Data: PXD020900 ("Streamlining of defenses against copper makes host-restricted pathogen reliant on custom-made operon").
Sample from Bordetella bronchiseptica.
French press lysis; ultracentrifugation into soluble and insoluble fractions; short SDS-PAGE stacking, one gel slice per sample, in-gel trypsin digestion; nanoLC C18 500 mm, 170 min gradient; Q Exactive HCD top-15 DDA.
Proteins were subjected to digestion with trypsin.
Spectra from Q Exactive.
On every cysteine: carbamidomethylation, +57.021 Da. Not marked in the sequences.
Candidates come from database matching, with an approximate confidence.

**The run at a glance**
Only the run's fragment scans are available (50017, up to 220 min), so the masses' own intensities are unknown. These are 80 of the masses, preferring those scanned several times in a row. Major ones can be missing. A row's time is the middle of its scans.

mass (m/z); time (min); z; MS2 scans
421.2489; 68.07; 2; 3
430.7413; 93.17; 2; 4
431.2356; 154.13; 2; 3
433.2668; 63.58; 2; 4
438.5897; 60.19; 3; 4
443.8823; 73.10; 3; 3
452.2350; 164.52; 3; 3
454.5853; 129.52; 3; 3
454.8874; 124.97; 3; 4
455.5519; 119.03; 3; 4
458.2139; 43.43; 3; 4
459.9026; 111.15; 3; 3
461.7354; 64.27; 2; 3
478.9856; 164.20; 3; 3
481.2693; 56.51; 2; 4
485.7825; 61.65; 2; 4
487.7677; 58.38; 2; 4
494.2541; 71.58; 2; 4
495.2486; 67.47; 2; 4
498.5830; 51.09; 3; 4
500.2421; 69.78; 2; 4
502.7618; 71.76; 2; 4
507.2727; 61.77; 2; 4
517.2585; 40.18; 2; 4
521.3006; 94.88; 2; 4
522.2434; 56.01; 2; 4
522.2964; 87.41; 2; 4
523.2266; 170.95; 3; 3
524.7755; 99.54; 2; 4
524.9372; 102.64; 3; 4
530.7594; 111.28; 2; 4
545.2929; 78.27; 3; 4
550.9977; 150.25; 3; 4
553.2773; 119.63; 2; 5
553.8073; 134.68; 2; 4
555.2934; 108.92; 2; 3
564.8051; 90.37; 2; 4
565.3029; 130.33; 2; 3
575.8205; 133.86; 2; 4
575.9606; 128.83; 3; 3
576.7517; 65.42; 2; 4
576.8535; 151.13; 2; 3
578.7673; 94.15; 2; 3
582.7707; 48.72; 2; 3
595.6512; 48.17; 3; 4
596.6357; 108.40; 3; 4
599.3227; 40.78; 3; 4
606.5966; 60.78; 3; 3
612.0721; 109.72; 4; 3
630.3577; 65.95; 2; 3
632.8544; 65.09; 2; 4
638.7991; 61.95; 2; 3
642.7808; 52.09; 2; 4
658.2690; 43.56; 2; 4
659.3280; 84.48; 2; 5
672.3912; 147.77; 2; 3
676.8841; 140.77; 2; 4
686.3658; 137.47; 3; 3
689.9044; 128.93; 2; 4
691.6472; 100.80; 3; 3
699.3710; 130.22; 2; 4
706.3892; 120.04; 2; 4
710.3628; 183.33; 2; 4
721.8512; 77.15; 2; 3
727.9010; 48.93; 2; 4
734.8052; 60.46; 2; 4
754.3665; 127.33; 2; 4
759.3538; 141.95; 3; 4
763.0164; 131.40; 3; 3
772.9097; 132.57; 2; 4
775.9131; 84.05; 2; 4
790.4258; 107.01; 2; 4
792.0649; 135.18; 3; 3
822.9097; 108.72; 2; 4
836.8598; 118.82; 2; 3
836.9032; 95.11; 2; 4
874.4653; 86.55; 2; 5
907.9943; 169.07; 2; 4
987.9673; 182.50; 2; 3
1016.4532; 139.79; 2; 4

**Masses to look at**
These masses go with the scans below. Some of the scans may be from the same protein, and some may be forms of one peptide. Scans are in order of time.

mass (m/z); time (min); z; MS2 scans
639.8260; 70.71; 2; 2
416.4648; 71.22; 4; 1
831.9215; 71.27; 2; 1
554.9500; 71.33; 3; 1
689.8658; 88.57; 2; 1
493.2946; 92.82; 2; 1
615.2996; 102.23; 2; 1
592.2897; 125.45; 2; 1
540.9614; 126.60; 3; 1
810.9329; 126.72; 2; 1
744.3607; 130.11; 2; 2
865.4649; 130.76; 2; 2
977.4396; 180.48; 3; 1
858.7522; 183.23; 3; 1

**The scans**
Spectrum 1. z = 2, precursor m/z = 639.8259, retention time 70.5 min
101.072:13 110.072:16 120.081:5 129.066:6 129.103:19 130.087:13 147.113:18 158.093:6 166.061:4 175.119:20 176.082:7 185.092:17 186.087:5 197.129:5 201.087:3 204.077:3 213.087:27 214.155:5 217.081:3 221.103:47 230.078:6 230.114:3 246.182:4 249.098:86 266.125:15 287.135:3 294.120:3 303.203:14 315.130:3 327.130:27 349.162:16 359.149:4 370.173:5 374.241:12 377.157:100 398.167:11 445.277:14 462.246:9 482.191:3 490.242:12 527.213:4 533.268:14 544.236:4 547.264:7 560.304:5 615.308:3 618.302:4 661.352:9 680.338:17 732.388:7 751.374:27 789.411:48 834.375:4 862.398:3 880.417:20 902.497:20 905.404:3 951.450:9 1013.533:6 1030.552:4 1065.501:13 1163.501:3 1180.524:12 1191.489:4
Proposed sequence: (pyro)-QHQIGATDAAGVK
Confidence: firm
From: Malate synthase G (glcB, Q7WR61)
What each peak is:
101.072 13 Imm-Q
110.072 16 Imm-H
120.081 5 ?
129.066 6 int(GA)
129.103 19 y1-H2O
130.087 13 y1-NH3
147.113 18 y1
158.093 6 ?
166.061 4 ?
175.119 20 ?
176.082 7 ?
185.092 17 ?
186.087 5 ?
197.129 5 ?
201.087 3 ?
204.077 3 ?
213.087 27 ?
214.155 5 ?
217.081 3 int(TD)
221.103 47 a2
230.078 6 ?
230.114 3 int(GAT)
246.182 4 y2
249.098 86 b2
266.125 15 int(HQ)
287.135 3 ?
294.120 3 ?
303.203 14 y3
315.130 3 int(DAAG)
327.130 27 ?
349.162 16 a3
359.149 4 b3-H2O
370.173 5 ?
374.241 12 y4
377.157 100 b3
398.167 11 ?
445.277 14 y5
462.246 9 a4
482.191 3 ?
490.242 12 b4
527.213 4 ?
533.268 14 ?
544.236 4 ?
547.264 7 b5
560.304 5 y6
615.308 3 ?
618.302 4 b6
661.352 9 y7
680.338 17 ?
732.388 7 y8
751.374 27 ?
789.411 48 y9
834.375 4 b8
862.398 3 ?
880.417 20 ?
902.497 20 y10
905.404 3 b9
951.450 9 ?
1013.533 6 y11-NH3
1030.552 4 y11
1065.501 13 ?
1163.501 3 ?
1180.524 12 ?
1191.489 4 ?

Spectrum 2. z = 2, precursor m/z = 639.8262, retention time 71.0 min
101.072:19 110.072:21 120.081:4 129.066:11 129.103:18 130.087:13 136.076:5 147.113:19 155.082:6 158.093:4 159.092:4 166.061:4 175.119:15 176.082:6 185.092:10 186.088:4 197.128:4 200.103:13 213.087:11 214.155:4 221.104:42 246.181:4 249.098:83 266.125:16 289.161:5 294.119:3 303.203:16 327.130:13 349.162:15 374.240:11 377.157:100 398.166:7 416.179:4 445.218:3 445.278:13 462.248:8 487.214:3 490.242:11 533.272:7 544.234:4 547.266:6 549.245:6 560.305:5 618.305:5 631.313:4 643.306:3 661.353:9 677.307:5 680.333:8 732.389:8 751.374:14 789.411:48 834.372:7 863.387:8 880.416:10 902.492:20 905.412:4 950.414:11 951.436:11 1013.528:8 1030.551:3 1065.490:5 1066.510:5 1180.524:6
Same precursor as scan 1. Shared peaks include that scan's y4, y5, y6, y7, y8, y9, y10 and y11.
Proposed sequence: (pyro)-QHQIGATDAAGVK
Confidence: firm
From: Malate synthase G (glcB, Q7WR61)
What each peak is:
101.072 19 Imm-Q
110.072 21 Imm-H
120.081 4 ?
129.066 11 ?
129.103 18 y1-H2O
130.087 13 y1-NH3
136.076 5 ?
147.113 19 y1
155.082 6 ?
158.093 4 ?
159.092 4 ?
166.061 4 ?
175.119 15 ?
176.082 6 ?
185.092 10 ?
186.088 4 ?
197.128 4 ?
200.103 13 ?
213.087 11 ?
214.155 4 ?
221.104 42 a2
246.181 4 y2
249.098 83 b2
266.125 16 int(HQ)
289.161 5 ?
294.119 3 ?
303.203 16 y3
327.130 13 ?
349.162 15 a3
374.240 11 y4
377.157 100 b3
398.166 7 ?
416.179 4 ?
445.218 3 ?
445.278 13 y5
462.248 8 a4
487.214 3 ?
490.242 11 b4
533.272 7 ?
544.234 4 ?
547.266 6 b5
549.245 6 ?
560.305 5 y6
618.305 5 b6
631.313 4 parent-NH3++
643.306 3 ?
661.353 9 y7
677.307 5 ?
680.333 8 ?
732.389 8 y8
751.374 14 ?
789.411 48 y9
834.372 7 b8
863.387 8 ?
880.416 10 ?
902.492 20 y10
905.412 4 b9
950.414 11 ?
951.436 11 ?
1013.528 8 y11-NH3
1030.551 3 y11
1065.490 5 ?
1066.510 5 ?
1180.524 6 ?
Another precursor seems to contribute: GAAQSWQMENR, 2+, precursor 639.29. Ions: b2 129.066, y1 175.119, b3 200.103, y2 289.161, y4 549.245, y5 677.307, y6 863.387, y7 950.414

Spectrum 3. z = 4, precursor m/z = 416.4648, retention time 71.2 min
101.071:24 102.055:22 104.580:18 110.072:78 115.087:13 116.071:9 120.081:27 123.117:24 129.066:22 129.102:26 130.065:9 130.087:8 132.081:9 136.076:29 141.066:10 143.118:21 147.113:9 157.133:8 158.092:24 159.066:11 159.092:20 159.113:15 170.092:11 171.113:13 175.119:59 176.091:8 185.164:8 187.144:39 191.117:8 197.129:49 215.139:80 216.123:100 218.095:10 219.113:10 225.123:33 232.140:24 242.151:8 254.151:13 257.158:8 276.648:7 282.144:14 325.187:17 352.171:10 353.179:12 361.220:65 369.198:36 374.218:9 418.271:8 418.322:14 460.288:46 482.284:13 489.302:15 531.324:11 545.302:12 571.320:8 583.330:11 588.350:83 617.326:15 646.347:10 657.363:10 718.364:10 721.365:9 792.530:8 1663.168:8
Proposed sequence: (pyro)-QYHKPDGGTLTLHGR
Confidence: good
From: Malate synthase G (glcB, Q7WR61)
What each peak is:
101.071 24 Imm-Q
102.055 22 ?
104.580 18 ?
110.072 78 Imm-H
115.087 13 ?
116.071 9 ?
120.081 27 ?
123.117 24 ?
129.066 22 ?
129.102 26 ?
130.065 9 ?
130.087 8 ?
132.081 9 ?
136.076 29 Imm-Y
141.066 10 ?
143.118 21 ?
147.113 9 ?
157.133 8 ?
158.092 24 y1-NH3
159.066 11 ?
159.092 20 ?
159.113 15 ?
170.092 11 ?
171.113 13 ?
175.119 59 y1
176.091 8 ?
185.164 8 ?
187.144 39 ?
191.117 8 ?
197.129 49 ?
215.139 80 ?
216.123 100 ?
218.095 10 ?
219.113 10 ?
225.123 33 ?
232.140 24 y2
242.151 8 ?
254.151 13 ?
257.158 8 ?
276.648 7 ?
282.144 14 ?
325.187 17 ?
352.171 10 y3-NH3
353.179 12 ?
361.220 65 ?
369.198 36 y3
374.218 9 ?
418.271 8 ?
418.322 14 ?
460.288 46 ?
482.284 13 y4
489.302 15 ?
531.324 11 ?
545.302 12 ?
571.320 8 ?
583.330 11 y5
588.350 83 ?
617.326 15 ?
646.347 10 ?
657.363 10 ?
718.364 10 ?
721.365 9 ?
792.530 8 ?
1663.168 8 ?

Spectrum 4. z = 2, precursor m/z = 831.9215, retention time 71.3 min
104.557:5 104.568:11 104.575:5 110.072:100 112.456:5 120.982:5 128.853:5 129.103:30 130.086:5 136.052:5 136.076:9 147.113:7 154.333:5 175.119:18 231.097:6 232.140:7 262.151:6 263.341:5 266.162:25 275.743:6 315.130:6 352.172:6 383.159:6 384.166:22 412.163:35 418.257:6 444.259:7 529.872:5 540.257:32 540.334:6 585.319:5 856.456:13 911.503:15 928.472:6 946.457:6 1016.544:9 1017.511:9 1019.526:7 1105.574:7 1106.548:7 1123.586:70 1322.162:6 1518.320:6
Proposed sequence: (pyro)-QYHKPDGGTLTLHGR
Confidence: good
From: Malate synthase G (glcB, Q7WR61)
What each peak is:
104.557 5 ?
104.568 11 ?
104.575 5 ?
110.072 100 Imm-H
112.456 5 ?
120.982 5 ?
128.853 5 ?
129.103 30 ?
130.086 5 ?
136.052 5 ?
136.076 9 Imm-Y
147.113 7 ?
154.333 5 ?
175.119 18 y1
231.097 6 ?
232.140 7 y2
262.151 6 ?
263.341 5 ?
266.162 25 int(HK)
275.743 6 ?
315.130 6 ?
352.172 6 y3-NH3
383.159 6 ?
384.166 22 a3
412.163 35 b3
418.257 6 ?
444.259 7 ?
529.872 5 ?
540.257 32 b4
540.334 6 ?
585.319 5 ?
856.456 13 ?
911.503 15 y9
928.472 6 ?
946.457 6 ?
1016.544 9 ?
1017.511 9 ?
1019.526 7 ?
1105.574 7 y11-H2O
1106.548 7 ?
1123.586 70 y11
1322.162 6 ?
1518.320 6 ?

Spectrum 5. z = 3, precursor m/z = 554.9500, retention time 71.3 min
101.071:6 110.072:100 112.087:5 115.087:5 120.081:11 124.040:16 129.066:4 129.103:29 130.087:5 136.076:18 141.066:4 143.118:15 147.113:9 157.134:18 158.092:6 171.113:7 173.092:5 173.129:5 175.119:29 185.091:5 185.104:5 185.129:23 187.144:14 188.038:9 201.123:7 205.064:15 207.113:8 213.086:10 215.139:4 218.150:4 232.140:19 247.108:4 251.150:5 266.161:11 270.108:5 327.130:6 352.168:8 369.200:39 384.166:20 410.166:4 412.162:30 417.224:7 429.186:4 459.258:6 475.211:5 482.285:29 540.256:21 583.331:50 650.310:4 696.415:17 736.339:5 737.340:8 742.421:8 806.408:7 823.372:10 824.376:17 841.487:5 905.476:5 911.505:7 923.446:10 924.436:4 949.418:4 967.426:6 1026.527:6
The same neutral mass as scan 4, in a different charge state and at about the same time. Shared peaks include that scan's b3, b4, y1, y2 and y9.
Proposed sequence: (pyro)-QYHKPDGGTLTLHGR
Confidence: firm
From: Malate synthase G (glcB, Q7WR61)
What each peak is:
101.071 6 Imm-Q
110.072 100 Imm-H
112.087 5 Imm-R-NH3
115.087 5 ?
120.081 11 ?
124.040 16 ?
129.066 4 ?
129.103 29 ?
130.087 5 ?
136.076 18 Imm-Y
141.066 4 ?
143.118 15 ?
147.113 9 ?
157.134 18 ?
158.092 6 y1-NH3
171.113 7 ?
173.092 5 ?
173.129 5 ?
175.119 29 y1
185.091 5 int(PD-CO)
185.104 5 y3++
185.129 23 ?
187.144 14 int(TL-CO)
188.038 9 ?
201.123 7 ?
205.064 15 ?
207.113 8 ?
213.086 10 int(PD)
215.139 4 int(TL)
218.150 4 ?
232.140 19 y2
247.108 4 a2
251.150 5 int(LH)
266.161 11 int(HK)
270.108 5 int(PDG)
327.130 6 int(PDGG)
352.168 8 ?
369.200 39 y3
384.166 20 a3
410.166 4 ?
412.162 30 b3
417.224 7 ?
429.186 4 ?
459.258 6 ?
475.211 5 b9-H2O++
482.285 29 y4
540.256 21 b4
583.331 50 y5
650.310 4 ?
696.415 17 y6
736.339 5 ?
737.340 8 ?
742.421 8 ?
806.408 7 ?
823.372 10 ?
824.376 17 ?
841.487 5 ?
905.476 5 ?
911.505 7 y9
923.446 10 ?
924.436 4 ?
949.418 4 b9-H2O
967.426 6 b9
1026.527 6 y10

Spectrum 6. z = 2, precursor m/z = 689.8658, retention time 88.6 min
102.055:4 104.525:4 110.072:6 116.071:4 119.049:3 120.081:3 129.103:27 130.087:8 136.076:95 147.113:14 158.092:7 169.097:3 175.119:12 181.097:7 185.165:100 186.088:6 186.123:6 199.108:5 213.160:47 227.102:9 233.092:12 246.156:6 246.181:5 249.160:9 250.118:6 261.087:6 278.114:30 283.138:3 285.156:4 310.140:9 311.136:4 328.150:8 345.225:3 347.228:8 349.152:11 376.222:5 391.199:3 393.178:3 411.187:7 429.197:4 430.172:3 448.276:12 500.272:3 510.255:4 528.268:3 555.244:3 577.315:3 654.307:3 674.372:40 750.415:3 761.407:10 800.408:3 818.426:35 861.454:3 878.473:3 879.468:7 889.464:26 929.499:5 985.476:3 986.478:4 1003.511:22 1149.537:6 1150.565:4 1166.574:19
Proposed sequence: VIYNAGSPETTVK
Confidence: firm
From: Gram-negative pili assembly chaperone protein (L490_2807, A0ABR4RKZ2)
What each peak is:
102.055 4 Imm-E
104.525 4 ?
110.072 6 ?
116.071 4 ?
119.049 3 ?
120.081 3 ?
129.103 27 y1-H2O
130.087 8 y1-NH3
136.076 95 Imm-Y
147.113 14 y1
158.092 7 int(NA-CO)
169.097 3 ?
175.119 12 ?
181.097 7 ?
185.165 100 a2
186.088 6 int(NA)
186.123 6 ?
199.108 5 int(PE-CO)
213.160 47 b2
227.102 9 int(PE)
233.092 12 ?
246.156 6 ?
246.181 5 y2
249.160 9 ?
250.118 6 int(YN-CO)
261.087 6 ?
278.114 30 int(YN)
283.138 3 ?
285.156 4 ?
310.140 9 int(PET-H2O)
311.136 4 ?
328.150 8 int(PET)
345.225 3 ?
347.228 8 y3
349.152 11 int(YNA)
376.222 5 b3
391.199 3 int(IYN)
393.178 3 ?
411.187 7 ?
429.197 4 int(PETT)
430.172 3 ?
448.276 12 y4
500.272 3 ?
510.255 4 ?
528.268 3 int(PETTV)
555.244 3 ?
577.315 3 y5
654.307 3 ?
674.372 40 y6
750.415 3 ?
761.407 10 y7
800.408 3 y8-H2O
818.426 35 y8
861.454 3 ?
878.473 3 ?
879.468 7 ?
889.464 26 y9
929.499 5 ?
985.476 3 ?
986.478 4 y10-NH3
1003.511 22 y10
1149.537 6 y11-NH3
1150.565 4 ?
1166.574 19 y11

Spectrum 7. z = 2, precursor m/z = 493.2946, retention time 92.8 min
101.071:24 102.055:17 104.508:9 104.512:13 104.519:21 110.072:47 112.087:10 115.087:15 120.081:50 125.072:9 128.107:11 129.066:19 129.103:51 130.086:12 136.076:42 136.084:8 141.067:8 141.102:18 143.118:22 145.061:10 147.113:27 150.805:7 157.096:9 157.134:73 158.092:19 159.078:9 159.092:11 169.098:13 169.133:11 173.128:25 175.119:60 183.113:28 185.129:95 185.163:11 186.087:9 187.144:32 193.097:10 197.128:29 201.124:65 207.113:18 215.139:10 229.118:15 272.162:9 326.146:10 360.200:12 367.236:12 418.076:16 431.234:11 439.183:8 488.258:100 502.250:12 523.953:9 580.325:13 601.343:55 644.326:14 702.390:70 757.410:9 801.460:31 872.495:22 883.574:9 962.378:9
Proposed sequence: LAVTLGAGQR
Confidence: firm
From: Malate synthase G (glcB, Q7WR61)
What each peak is:
101.071 24 Imm-Q
102.055 17 ?
104.508 9 ?
104.512 13 ?
104.519 21 ?
110.072 47 ?
112.087 10 Imm-R-NH3
115.087 15 ?
120.081 50 ?
125.072 9 ?
128.107 11 ?
129.066 19 ?
129.103 51 ?
130.086 12 ?
136.076 42 ?
136.084 8 ?
141.067 8 ?
141.102 18 ?
143.118 22 ?
145.061 10 ?
147.113 27 ?
150.805 7 ?
157.096 9 ?
157.134 73 a2
158.092 19 y1-NH3
159.078 9 ?
159.092 11 ?
169.098 13 ?
169.133 11 ?
173.128 25 ?
175.119 60 y1
183.113 28 ?
185.129 95 b2
185.163 11 ?
186.087 9 int(GAG)
187.144 32 ?
193.097 10 ?
197.128 29 ?
201.124 65 ?
207.113 18 ?
215.139 10 ?
229.118 15 ?
272.162 9 int(AVT)
326.146 10 ?
360.200 12 y3
367.236 12 b4-H2O
418.076 16 ?
431.234 11 y4
439.183 8 ?
488.258 100 y5
502.250 12 ?
523.953 9 ?
580.325 13 ?
601.343 55 y6
644.326 14 ?
702.390 70 y7
757.410 9 ?
801.460 31 y8
872.495 22 y9
883.574 9 ?
962.378 9 ?

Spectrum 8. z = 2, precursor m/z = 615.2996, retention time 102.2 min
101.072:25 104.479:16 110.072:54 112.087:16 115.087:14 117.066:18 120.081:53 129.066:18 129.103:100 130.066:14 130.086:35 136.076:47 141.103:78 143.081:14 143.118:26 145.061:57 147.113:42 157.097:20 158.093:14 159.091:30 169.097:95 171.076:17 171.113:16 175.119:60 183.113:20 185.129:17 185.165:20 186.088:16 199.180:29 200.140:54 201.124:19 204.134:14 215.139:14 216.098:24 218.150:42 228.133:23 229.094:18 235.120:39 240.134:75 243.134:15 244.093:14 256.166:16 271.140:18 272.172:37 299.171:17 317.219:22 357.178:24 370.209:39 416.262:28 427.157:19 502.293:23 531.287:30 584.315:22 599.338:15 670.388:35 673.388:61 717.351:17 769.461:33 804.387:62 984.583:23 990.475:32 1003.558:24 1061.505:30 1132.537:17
Proposed sequence: PAAWSADDIQR
Confidence: firm
From: Malate synthase G (glcB, Q7WR61)
What each peak is:
101.072 25 Imm-Q
104.479 16 ?
110.072 54 ?
112.087 16 Imm-R-NH3
115.087 14 ?
117.066 18 ?
120.081 53 ?
129.066 18 ?
129.103 100 ?
130.066 14 ?
130.086 35 ?
136.076 47 ?
141.103 78 a2
143.081 14 ?
143.118 26 ?
145.061 57 ?
147.113 42 ?
157.097 20 ?
158.093 14 y1-NH3
159.091 30 Imm-W
169.097 95 b2
171.076 17 ?
171.113 16 ?
175.119 60 y1
183.113 20 ?
185.129 17 ?
185.165 20 ?
186.088 16 ?
199.180 29 ?
200.140 54 ?
201.124 19 ?
204.134 14 ?
215.139 14 ?
216.098 24 ?
218.150 42 ?
228.133 23 ?
229.094 18 ?
235.120 39 ?
240.134 75 b3
243.134 15 ?
244.093 14 ?
256.166 16 ?
271.140 18 ?
272.172 37 ?
299.171 17 ?
317.219 22 ?
357.178 24 int(DIQ)
370.209 39 ?
416.262 28 y3
427.157 19 ?
502.293 23 ?
531.287 30 y4
584.315 22 ?
599.338 15 ?
670.388 35 ?
673.388 61 ?
717.351 17 y6
769.461 33 ?
804.387 62 y7
984.583 23 ?
990.475 32 y8
1003.558 24 ?
1061.505 30 y9
1132.537 17 y10

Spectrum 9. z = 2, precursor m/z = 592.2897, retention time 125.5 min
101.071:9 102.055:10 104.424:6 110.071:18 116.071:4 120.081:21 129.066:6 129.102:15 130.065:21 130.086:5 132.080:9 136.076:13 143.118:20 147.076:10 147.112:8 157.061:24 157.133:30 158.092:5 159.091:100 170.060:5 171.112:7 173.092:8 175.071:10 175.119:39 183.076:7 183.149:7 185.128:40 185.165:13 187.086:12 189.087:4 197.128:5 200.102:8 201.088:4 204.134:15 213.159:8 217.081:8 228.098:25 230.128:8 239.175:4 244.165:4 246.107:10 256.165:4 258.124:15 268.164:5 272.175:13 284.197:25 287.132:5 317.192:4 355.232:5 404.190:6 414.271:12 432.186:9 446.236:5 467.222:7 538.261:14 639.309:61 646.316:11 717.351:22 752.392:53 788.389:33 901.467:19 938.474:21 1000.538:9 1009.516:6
Proposed sequence: SSAWITAYER
Confidence: firm
From: Malate synthase G (glcB, Q7WR61)
What each peak is:
101.071 9 ?
102.055 10 Imm-E
104.424 6 ?
110.071 18 ?
116.071 4 ?
120.081 21 ?
129.066 6 ?
129.102 15 ?
130.065 21 ?
130.086 5 ?
132.080 9 ?
136.076 13 Imm-Y
143.118 20 ?
147.076 10 a2
147.112 8 ?
157.061 24 b2-H2O
157.133 30 ?
158.092 5 y1-NH3
159.091 100 Imm-W
170.060 5 ?
171.112 7 ?
173.092 8 int(TA)
175.071 10 b2
175.119 39 y1
183.076 7 ?
183.149 7 ?
185.128 40 ?
185.165 13 ?
187.086 12 ?
189.087 4 ?
197.128 5 ?
200.102 8 ?
201.088 4 ?
204.134 15 ?
213.159 8 ?
217.081 8 ?
228.098 25 b3-H2O
230.128 8 int(AW-CO)
239.175 4 ?
244.165 4 ?
246.107 10 b3
256.165 4 ?
258.124 15 int(AW)
268.164 5 ?
272.175 13 ?
284.197 25 ?
287.132 5 y2-NH3
317.192 4 ?
355.232 5 ?
404.190 6 a4
414.271 12 ?
432.186 9 b4
446.236 5 ?
467.222 7 y3
538.261 14 y4
639.309 61 y5
646.316 11 b6
717.351 22 b7
752.392 53 y6
788.389 33 ?
901.467 19 ?
938.474 21 y7
1000.538 9 ?
1009.516 6 y8
Another precursor seems to contribute: AIVLAAAEEAAR, 2+, precursor 592.83. Ions: b2 185.128, b3 284.197, y3 317.192, y4 446.236, y8 788.389, y9 901.467, y10 1000.538

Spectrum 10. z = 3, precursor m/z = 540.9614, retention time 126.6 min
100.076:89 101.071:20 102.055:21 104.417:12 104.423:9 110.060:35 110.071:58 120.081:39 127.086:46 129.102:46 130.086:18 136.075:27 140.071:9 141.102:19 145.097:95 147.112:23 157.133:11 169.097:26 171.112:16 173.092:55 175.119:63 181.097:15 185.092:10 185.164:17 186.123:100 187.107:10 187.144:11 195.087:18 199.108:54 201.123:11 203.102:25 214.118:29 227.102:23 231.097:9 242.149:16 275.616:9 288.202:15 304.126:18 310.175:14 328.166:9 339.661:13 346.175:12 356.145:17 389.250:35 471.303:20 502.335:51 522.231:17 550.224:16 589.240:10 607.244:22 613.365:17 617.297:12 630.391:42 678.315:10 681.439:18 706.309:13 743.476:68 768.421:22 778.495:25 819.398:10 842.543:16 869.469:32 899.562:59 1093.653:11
Proposed sequence: ATPEEGHGVLQLTIR
Confidence: firm
From: Gram-negative pili assembly chaperone protein (L490_2807, A0ABR4RKZ2)
What each peak is:
100.076 89 ?
101.071 20 Imm-Q
102.055 21 Imm-E
104.417 12 ?
104.423 9 ?
110.060 35 ?
110.071 58 Imm-H
120.081 39 ?
127.086 46 ?
129.102 46 ?
130.086 18 ?
136.075 27 ?
140.071 9 ?
141.102 19 ?
145.097 95 a2
147.112 23 ?
157.133 11 ?
169.097 26 ?
171.112 16 int(TP-CO)
173.092 55 b2
175.119 63 y1
181.097 15 int(TP-H2O)
185.092 10 ?
185.164 17 ?
186.123 100 y3-H2O++
187.107 10 ?
187.144 11 ?
195.087 18 int(GH)
199.108 54 int(TP)
201.123 11 ?
203.102 25 ?
214.118 29 ?
227.102 23 int(PE)
231.097 9 ?
242.149 16 a3
275.616 9 ?
288.202 15 y2
304.126 18 ?
310.175 14 ?
328.166 9 ?
339.661 13 ?
346.175 12 ?
356.145 17 int(PEE)
389.250 35 y3
471.303 20 ?
502.335 51 y4
522.231 17 ?
550.224 16 int(PEEGH)
589.240 10 ?
607.244 22 int(PEEGHG)
613.365 17 y5-NH3
617.297 12 ?
630.391 42 y5
678.315 10 ?
681.439 18 ?
706.309 13 ?
743.476 68 y6
768.421 22 ?
778.495 25 ?
819.398 10 ?
842.543 16 y7
869.469 32 ?
899.562 59 y8
1093.653 11 y10

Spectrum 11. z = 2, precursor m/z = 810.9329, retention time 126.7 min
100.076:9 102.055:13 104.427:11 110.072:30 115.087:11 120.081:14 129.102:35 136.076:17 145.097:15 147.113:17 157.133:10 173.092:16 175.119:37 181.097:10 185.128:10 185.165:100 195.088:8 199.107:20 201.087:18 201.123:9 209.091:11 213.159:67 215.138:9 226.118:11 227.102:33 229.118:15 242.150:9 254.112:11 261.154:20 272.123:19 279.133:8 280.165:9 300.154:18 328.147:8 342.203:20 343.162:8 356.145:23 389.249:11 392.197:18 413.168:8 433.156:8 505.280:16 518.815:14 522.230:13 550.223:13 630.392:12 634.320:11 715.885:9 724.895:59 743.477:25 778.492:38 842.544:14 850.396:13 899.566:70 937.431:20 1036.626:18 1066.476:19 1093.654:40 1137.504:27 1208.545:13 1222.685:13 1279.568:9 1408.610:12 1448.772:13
The same neutral mass as scan 10, at another charge and at about the same time. Shared peaks include that scan's b2, y1, y3, y5, y6, y7, y8 and y10.
Proposed sequence: ATPEEGHGVLQLTIR
Confidence: good
From: Gram-negative pili assembly chaperone protein (L490_2807, A0ABR4RKZ2)
What each peak is:
100.076 9 ?
102.055 13 Imm-E
104.427 11 ?
110.072 30 Imm-H
115.087 11 ?
120.081 14 ?
129.102 35 ?
136.076 17 ?
145.097 15 a2
147.113 17 ?
157.133 10 ?
173.092 16 b2
175.119 37 y1
181.097 10 ?
185.128 10 ?
185.165 100 ?
195.088 8 ?
199.107 20 ?
201.087 18 ?
201.123 9 ?
209.091 11 ?
213.159 67 ?
215.138 9 ?
226.118 11 ?
227.102 33 ?
229.118 15 ?
242.150 9 a3
254.112 11 ?
261.154 20 ?
272.123 19 ?
279.133 8 ?
280.165 9 ?
300.154 18 ?
328.147 8 int(TPE)
342.203 20 ?
343.162 8 ?
356.145 23 int(PEE)
389.249 11 y3
392.197 18 ?
413.168 8 int(PEEG)
433.156 8 ?
505.280 16 ?
518.815 14 y9++
522.230 13 ?
550.223 13 int(PEEGH)
630.392 12 y5
634.320 11 ?
715.885 9 y13-H2O++
724.895 59 y13++
743.477 25 y6
778.492 38 ?
842.544 14 y7
850.396 13 ?
899.566 70 y8
937.431 20 ?
1036.626 18 y9
1066.476 19 ?
1093.654 40 y10
1137.504 27 ?
1208.545 13 ?
1222.685 13 y11
1279.568 9 ?
1408.610 12 ?
1448.772 13 y13
Another precursor seems to contribute: LVEAAAESSEELMNK, 2+, precursor 810.89. Ions: y1 147.113, b2 213.159, y2 261.154, b3 342.203, y3 392.197, y4 505.280, y5 634.320, y7 850.396, y8 937.431, y9 1066.476, y10 1137.504, y11 1208.545

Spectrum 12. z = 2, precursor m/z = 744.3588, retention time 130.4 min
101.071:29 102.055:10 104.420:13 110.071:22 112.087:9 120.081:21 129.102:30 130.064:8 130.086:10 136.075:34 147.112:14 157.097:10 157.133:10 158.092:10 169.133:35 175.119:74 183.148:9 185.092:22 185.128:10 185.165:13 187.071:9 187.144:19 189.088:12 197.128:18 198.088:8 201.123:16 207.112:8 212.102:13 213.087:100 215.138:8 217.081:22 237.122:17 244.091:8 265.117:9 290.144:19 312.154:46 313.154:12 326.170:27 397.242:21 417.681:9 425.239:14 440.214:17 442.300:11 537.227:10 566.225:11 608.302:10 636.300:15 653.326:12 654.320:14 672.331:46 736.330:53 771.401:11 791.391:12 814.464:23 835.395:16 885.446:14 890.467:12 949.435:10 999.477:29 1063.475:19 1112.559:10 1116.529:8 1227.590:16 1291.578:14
Proposed sequence: VPDINNVGLM(ox)EDR
Confidence: firm
From: Malate synthase G (glcB, Q7WR61)
What each peak is:
101.071 29 ?
102.055 10 Imm-E
104.420 13 ?
110.071 22 ?
112.087 9 Imm-R-NH3
120.081 21 ?
129.102 30 ?
130.064 8 ?
130.086 10 ?
136.075 34 ?
147.112 14 ?
157.097 10 ?
157.133 10 ?
158.092 10 y1-NH3
169.133 35 a2
175.119 74 y1
183.148 9 ?
185.092 22 ?
185.128 10 ?
185.165 13 ?
187.071 9 ?
187.144 19 ?
189.088 12 ?
197.128 18 b2
198.088 8 ?
201.123 16 ?
207.112 8 ?
212.102 13 ?
213.087 100 ?
215.138 8 ?
217.081 22 ?
237.122 17 ?
244.091 8 ?
265.117 9 ?
290.144 19 y2
312.154 46 b3
313.154 12 ?
326.170 27 int(PDI)
397.242 21 a4
417.681 9 ?
425.239 14 b4
440.214 17 int(PDIN)
442.300 11 ?
537.227 10 ?
566.225 11 y4
608.302 10 ?
636.300 15 b6-NH3
653.326 12 b6
654.320 14 ?
672.331 46 y6-CH4SO
736.330 53 y6
771.401 11 y7-CH4SO
791.391 12 b8-H2O
814.464 23 ?
835.395 16 y7
885.446 14 y8-CH4SO
890.467 12 ?
949.435 10 y8
999.477 29 y9-CH4SO
1063.475 19 y9
1112.559 10 y10-CH4SO
1116.529 8 ?
1227.590 16 y11-CH4SO
1291.578 14 y11

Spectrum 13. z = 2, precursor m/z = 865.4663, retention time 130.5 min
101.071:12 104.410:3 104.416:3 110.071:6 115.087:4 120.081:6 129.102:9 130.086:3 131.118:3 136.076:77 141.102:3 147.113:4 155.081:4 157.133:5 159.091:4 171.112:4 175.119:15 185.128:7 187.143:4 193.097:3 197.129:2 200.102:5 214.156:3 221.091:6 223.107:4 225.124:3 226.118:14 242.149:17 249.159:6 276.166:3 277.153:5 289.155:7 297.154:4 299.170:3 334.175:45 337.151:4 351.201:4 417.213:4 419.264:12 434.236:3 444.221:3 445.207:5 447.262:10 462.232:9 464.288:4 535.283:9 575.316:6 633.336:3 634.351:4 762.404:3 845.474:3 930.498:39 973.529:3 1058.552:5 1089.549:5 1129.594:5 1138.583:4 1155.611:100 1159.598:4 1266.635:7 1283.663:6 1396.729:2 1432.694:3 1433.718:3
Proposed sequence: IGYLQPQPAQVTASTR
Confidence: firm
From: Malate synthase G (glcB, Q7WR61)
What each peak is:
101.071 12 Imm-Q
104.410 3 ?
104.416 3 ?
110.071 6 ?
115.087 4 ?
120.081 6 ?
129.102 9 ?
130.086 3 ?
131.118 3 ?
136.076 77 Imm-Y
141.102 3 ?
147.113 4 ?
155.081 4 ?
157.133 5 ?
159.091 4 ?
171.112 4 b2
175.119 15 y1
185.128 7 ?
187.143 4 ?
193.097 3 int(GY-CO)
197.129 2 ?
200.102 5 int(AQ)
214.156 3 int(LQ-CO)
221.091 6 int(GY)
223.107 4 ?
225.124 3 ?
226.118 14 int(QP)
242.149 17 int(LQ)
249.159 6 int(YL-CO)
276.166 3 y2
277.153 5 int(YL)
289.155 7 ?
297.154 4 int(QPA)
299.170 3 int(AQV)
334.175 45 b3
337.151 4 ?
351.201 4 ?
417.213 4 y4-NH3
419.264 12 a4
434.236 3 y4
444.221 3 ?
445.207 5 ?
447.262 10 b4
462.232 9 int(GYLQ)
464.288 4 ?
535.283 9 y5
575.316 6 b5
633.336 3 y12-H2O++
634.351 4 y6
762.404 3 y7
845.474 3 ?
930.498 39 y9
973.529 3 ?
1058.552 5 y10
1089.549 5 ?
1129.594 5 ?
1138.583 4 y11-NH3
1155.611 100 y11
1159.598 4 ?
1266.635 7 y12-NH3
1283.663 6 y12
1396.729 2 ?
1432.694 3 ?
1433.718 3 ?

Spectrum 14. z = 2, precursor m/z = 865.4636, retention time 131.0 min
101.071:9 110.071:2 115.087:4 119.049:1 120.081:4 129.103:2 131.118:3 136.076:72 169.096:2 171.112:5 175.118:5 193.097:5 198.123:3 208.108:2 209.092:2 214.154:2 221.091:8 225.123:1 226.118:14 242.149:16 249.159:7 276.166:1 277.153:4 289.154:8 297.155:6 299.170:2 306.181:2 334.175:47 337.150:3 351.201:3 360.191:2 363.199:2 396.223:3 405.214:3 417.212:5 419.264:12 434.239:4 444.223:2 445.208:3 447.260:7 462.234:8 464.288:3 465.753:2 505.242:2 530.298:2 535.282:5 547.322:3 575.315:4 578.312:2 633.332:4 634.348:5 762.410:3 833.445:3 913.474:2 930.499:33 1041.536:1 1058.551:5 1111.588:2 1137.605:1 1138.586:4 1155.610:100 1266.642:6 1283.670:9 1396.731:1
The same precursor as scan 13. Shared peaks include scan 13's y4, y5, y6, y7, y9, y10, y11 and y12.
Proposed sequence: IGYLQPQPAQVTASTR
Confidence: firm
From: Malate synthase G (glcB, Q7WR61)
What each peak is:
101.071 9 Imm-Q
110.071 2 ?
115.087 4 ?
119.049 1 ?
120.081 4 ?
129.103 2 ?
131.118 3 ?
136.076 72 Imm-Y
169.096 2 int(PA)
171.112 5 b2
175.118 5 y1
193.097 5 int(GY-CO)
198.123 3 int(QP-CO)
208.108 2 ?
209.092 2 ?
214.154 2 int(LQ-CO)
221.091 8 int(GY)
225.123 1 ?
226.118 14 int(QP)
242.149 16 int(LQ)
249.159 7 int(YL-CO)
276.166 1 y2
277.153 4 int(YL)
289.154 8 ?
297.155 6 int(QPA)
299.170 2 int(AQV)
306.181 2 a3
334.175 47 b3
337.150 3 ?
351.201 3 ?
360.191 2 ?
363.199 2 y3
396.223 3 int(PAQV)
405.214 3 int(YLQ)
417.212 5 y4-NH3
419.264 12 a4
434.239 4 y4
444.223 2 ?
445.208 3 ?
447.260 7 b4
462.234 8 int(GYLQ)
464.288 3 ?
465.753 2 y9++
505.242 2 ?
530.298 2 ?
535.282 5 y5
547.322 3 a5
575.315 4 b5
578.312 2 y11++
633.332 4 y12-H2O++
634.348 5 y6
762.410 3 y7
833.445 3 y8
913.474 2 y9-NH3
930.499 33 y9
1041.536 1 y10-NH3
1058.551 5 y10
1111.588 2 ?
1137.605 1 y11-H2O
1138.586 4 y11-NH3
1155.610 100 y11
1266.642 6 y12-NH3
1283.670 9 y12
1396.731 1 ?

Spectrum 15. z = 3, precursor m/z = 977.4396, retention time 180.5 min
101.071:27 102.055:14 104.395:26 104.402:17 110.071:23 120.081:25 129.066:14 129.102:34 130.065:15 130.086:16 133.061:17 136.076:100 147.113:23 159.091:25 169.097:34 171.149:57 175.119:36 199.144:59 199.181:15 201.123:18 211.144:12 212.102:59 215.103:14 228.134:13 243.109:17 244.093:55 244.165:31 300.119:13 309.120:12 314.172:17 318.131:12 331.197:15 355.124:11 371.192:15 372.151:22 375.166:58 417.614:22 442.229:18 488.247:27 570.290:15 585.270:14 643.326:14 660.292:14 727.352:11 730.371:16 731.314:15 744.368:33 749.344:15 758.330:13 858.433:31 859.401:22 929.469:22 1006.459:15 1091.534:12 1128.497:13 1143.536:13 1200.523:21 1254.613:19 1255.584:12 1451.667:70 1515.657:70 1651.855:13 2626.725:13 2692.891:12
Proposed sequence: VVDQQNAGDPN(deam)YLPM(ox)AGHFDTSFAYR
Confidence: tentative
Also possible: VVDQQN(deam)AGDPNYLPM(ox)AGHFDTSFAYR, speculative; VVDQQNAGDPNYLPM(ox)AGHFDTSFAYR isolated at M+1, speculative
The 1 Da shift has two readings: isotope or deamidation.
From: Malate synthase G (glcB, Q7WR61)
What each peak is, assuming the first:
101.071 27 Imm-Q
102.055 14 ?
104.395 26 ?
104.402 17 ?
110.071 23 Imm-H
120.081 25 Imm-F
129.066 14 ?
129.102 34 ?
130.065 15 ?
130.086 16 ?
133.061 17 ?
136.076 100 Imm-Y
147.113 23 ?
159.091 25 ?
169.097 34 ?
171.149 57 a2
175.119 36 y1
199.144 59 b2
199.181 15 ?
201.123 18 ?
211.144 12 ?
212.102 59 ?
215.103 14 ?
228.134 13 ?
243.109 17 int(NAG)
244.093 55 int(AGD)
244.165 31 ?
300.119 13 ?
309.120 12 ?
314.172 17 b3
318.131 12 ?
331.197 15 ?
355.124 11 ?
371.192 15 ?
372.151 22 int(DQQ)
375.166 58 ?
417.614 22 ?
442.229 18 b4
488.247 27 ?
570.290 15 b5
585.270 14 ?
643.326 14 y5
660.292 14 ?
727.352 11 y6-NH3
730.371 16 ?
731.314 15 ?
744.368 33 y6
749.344 15 y13-H2O++
758.330 13 y13++
858.433 31 ?
859.401 22 y7
929.469 22 ?
1006.459 15 y8
1091.534 12 ?
1128.497 13 ?
1143.536 13 y9
1200.523 21 y10
1254.613 19 ?
1255.584 12 ?
1451.667 70 y13-CH4SO
1515.657 70 y13
1651.855 13 ?
2626.725 13 ?
2692.891 12 ?

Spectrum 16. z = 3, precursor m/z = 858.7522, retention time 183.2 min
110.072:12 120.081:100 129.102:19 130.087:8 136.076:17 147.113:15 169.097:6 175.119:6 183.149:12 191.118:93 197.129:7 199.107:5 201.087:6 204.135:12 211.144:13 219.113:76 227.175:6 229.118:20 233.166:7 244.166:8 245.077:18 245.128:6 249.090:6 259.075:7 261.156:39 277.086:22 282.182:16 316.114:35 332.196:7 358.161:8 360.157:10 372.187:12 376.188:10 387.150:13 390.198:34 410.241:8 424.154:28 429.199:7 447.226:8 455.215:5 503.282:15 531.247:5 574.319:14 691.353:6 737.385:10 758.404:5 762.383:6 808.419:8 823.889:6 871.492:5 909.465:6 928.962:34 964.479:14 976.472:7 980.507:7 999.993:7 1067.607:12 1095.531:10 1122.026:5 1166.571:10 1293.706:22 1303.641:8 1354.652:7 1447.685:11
Proposed sequence: AFLDEAAPLAQGSHADATAYAIEGGK
Confidence: firm
From: Malate synthase G (glcB, Q7WR61)
What each peak is:
110.072 12 Imm-H
120.081 100 Imm-F
129.102 19 y1-H2O
130.087 8 y1-NH3
136.076 17 Imm-Y
147.113 15 y1
169.097 6 int(AP)
175.119 6 ?
183.149 12 int(PL-CO)
191.118 93 a2
197.129 7 ?
199.107 5 ?
201.087 6 int(EA)
204.135 12 y2
211.144 13 int(PL)
219.113 76 b2
227.175 6 ?
229.118 20 int(LD)
233.166 7 ?
244.166 8 ?
245.077 18 int(DE)
245.128 6 ?
249.090 6 ?
259.075 7 ?
261.156 39 y3
277.086 22 ?
282.182 16 int(APL)
316.114 35 int(DEA)
332.196 7 b3
358.161 8 int(LDE)
360.157 10 ?
372.187 12 y4-H2O
376.188 10 int(FLD)
387.150 13 int(DEAA)
390.198 34 y4
410.241 8 int(PLAQ)
424.154 28 ?
429.199 7 int(LDEA)
447.226 8 b4
455.215 5 ?
503.282 15 y5
531.247 5 ?
574.319 14 y6
691.353 6 ?
737.385 10 y7
758.404 5 ?
762.383 6 ?
808.419 8 y8
823.889 6 y17++
871.492 5 ?
909.465 6 y9
928.962 34 y19++
964.479 14 y20++
976.472 7 ?
980.507 7 y10
999.993 7 y21++
1067.607 12 ?
1095.531 10 y11
1122.026 5 y23++
1166.571 10 y12
1293.706 22 ?
1303.641 8 y13
1354.652 7 ?
1447.685 11 y15
Another precursor seems to contribute: M(ox)EFPEPVISQAVEPK, 2+, precursor 858.93. Ions: y2 244.166, b2 277.086, b3 424.154, y7 758.404, y8 871.492, y10 1067.607, y12 1293.706

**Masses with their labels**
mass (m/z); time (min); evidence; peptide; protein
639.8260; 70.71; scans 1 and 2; (pyro)-QHQIGATDAAGVK; glcB
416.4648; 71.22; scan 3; (pyro)-QYHKPDGGTLTLHGR; glcB
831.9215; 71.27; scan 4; (pyro)-QYHKPDGGTLTLHGR; glcB
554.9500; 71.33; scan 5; (pyro)-QYHKPDGGTLTLHGR; glcB
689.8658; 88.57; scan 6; VIYNAGSPETTVK; Gram-negative pili assembly chaperone protein (A0ABR4RKZ2)
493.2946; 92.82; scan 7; LAVTLGAGQR; glcB
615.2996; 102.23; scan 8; PAAWSADDIQR; glcB
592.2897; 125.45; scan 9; SSAWITAYER; glcB
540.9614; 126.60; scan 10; ATPEEGHGVLQLTIR; Gram-negative pili assembly chaperone protein (A0ABR4RKZ2)
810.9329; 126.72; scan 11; ATPEEGHGVLQLTIR; Gram-negative pili assembly chaperone protein (A0ABR4RKZ2)
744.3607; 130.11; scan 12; VPDINNVGLM(ox)EDR; glcB
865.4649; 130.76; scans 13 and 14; IGYLQPQPAQVTASTR; glcB
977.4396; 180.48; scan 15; VVDQQNAGDPN(deam)YLPM(ox)AGHFDTSFAYR (uncertain); glcB
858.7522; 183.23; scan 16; AFLDEAAPLAQGSHADATAYAIEGGK; glcB

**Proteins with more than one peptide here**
- Scans 1, 2, 3, 4, 5, 7, 8, 9, 12, 13, 14, 15 and 16: 9 peptides of Malate synthase G (glcB, Q7WR61). These scans cover residues 88-103, 173-208, 246-258, 319-333, 479-488, 585-595, 621-633 and 667-692 of its 725 residues.
- Scans 6, 10 and 11: 2 peptides of Gram-negative pili assembly chaperone protein (L490_2807, A0ABR4RKZ2). These scans cover residues 36-48 and 128-142 of its 244 residues.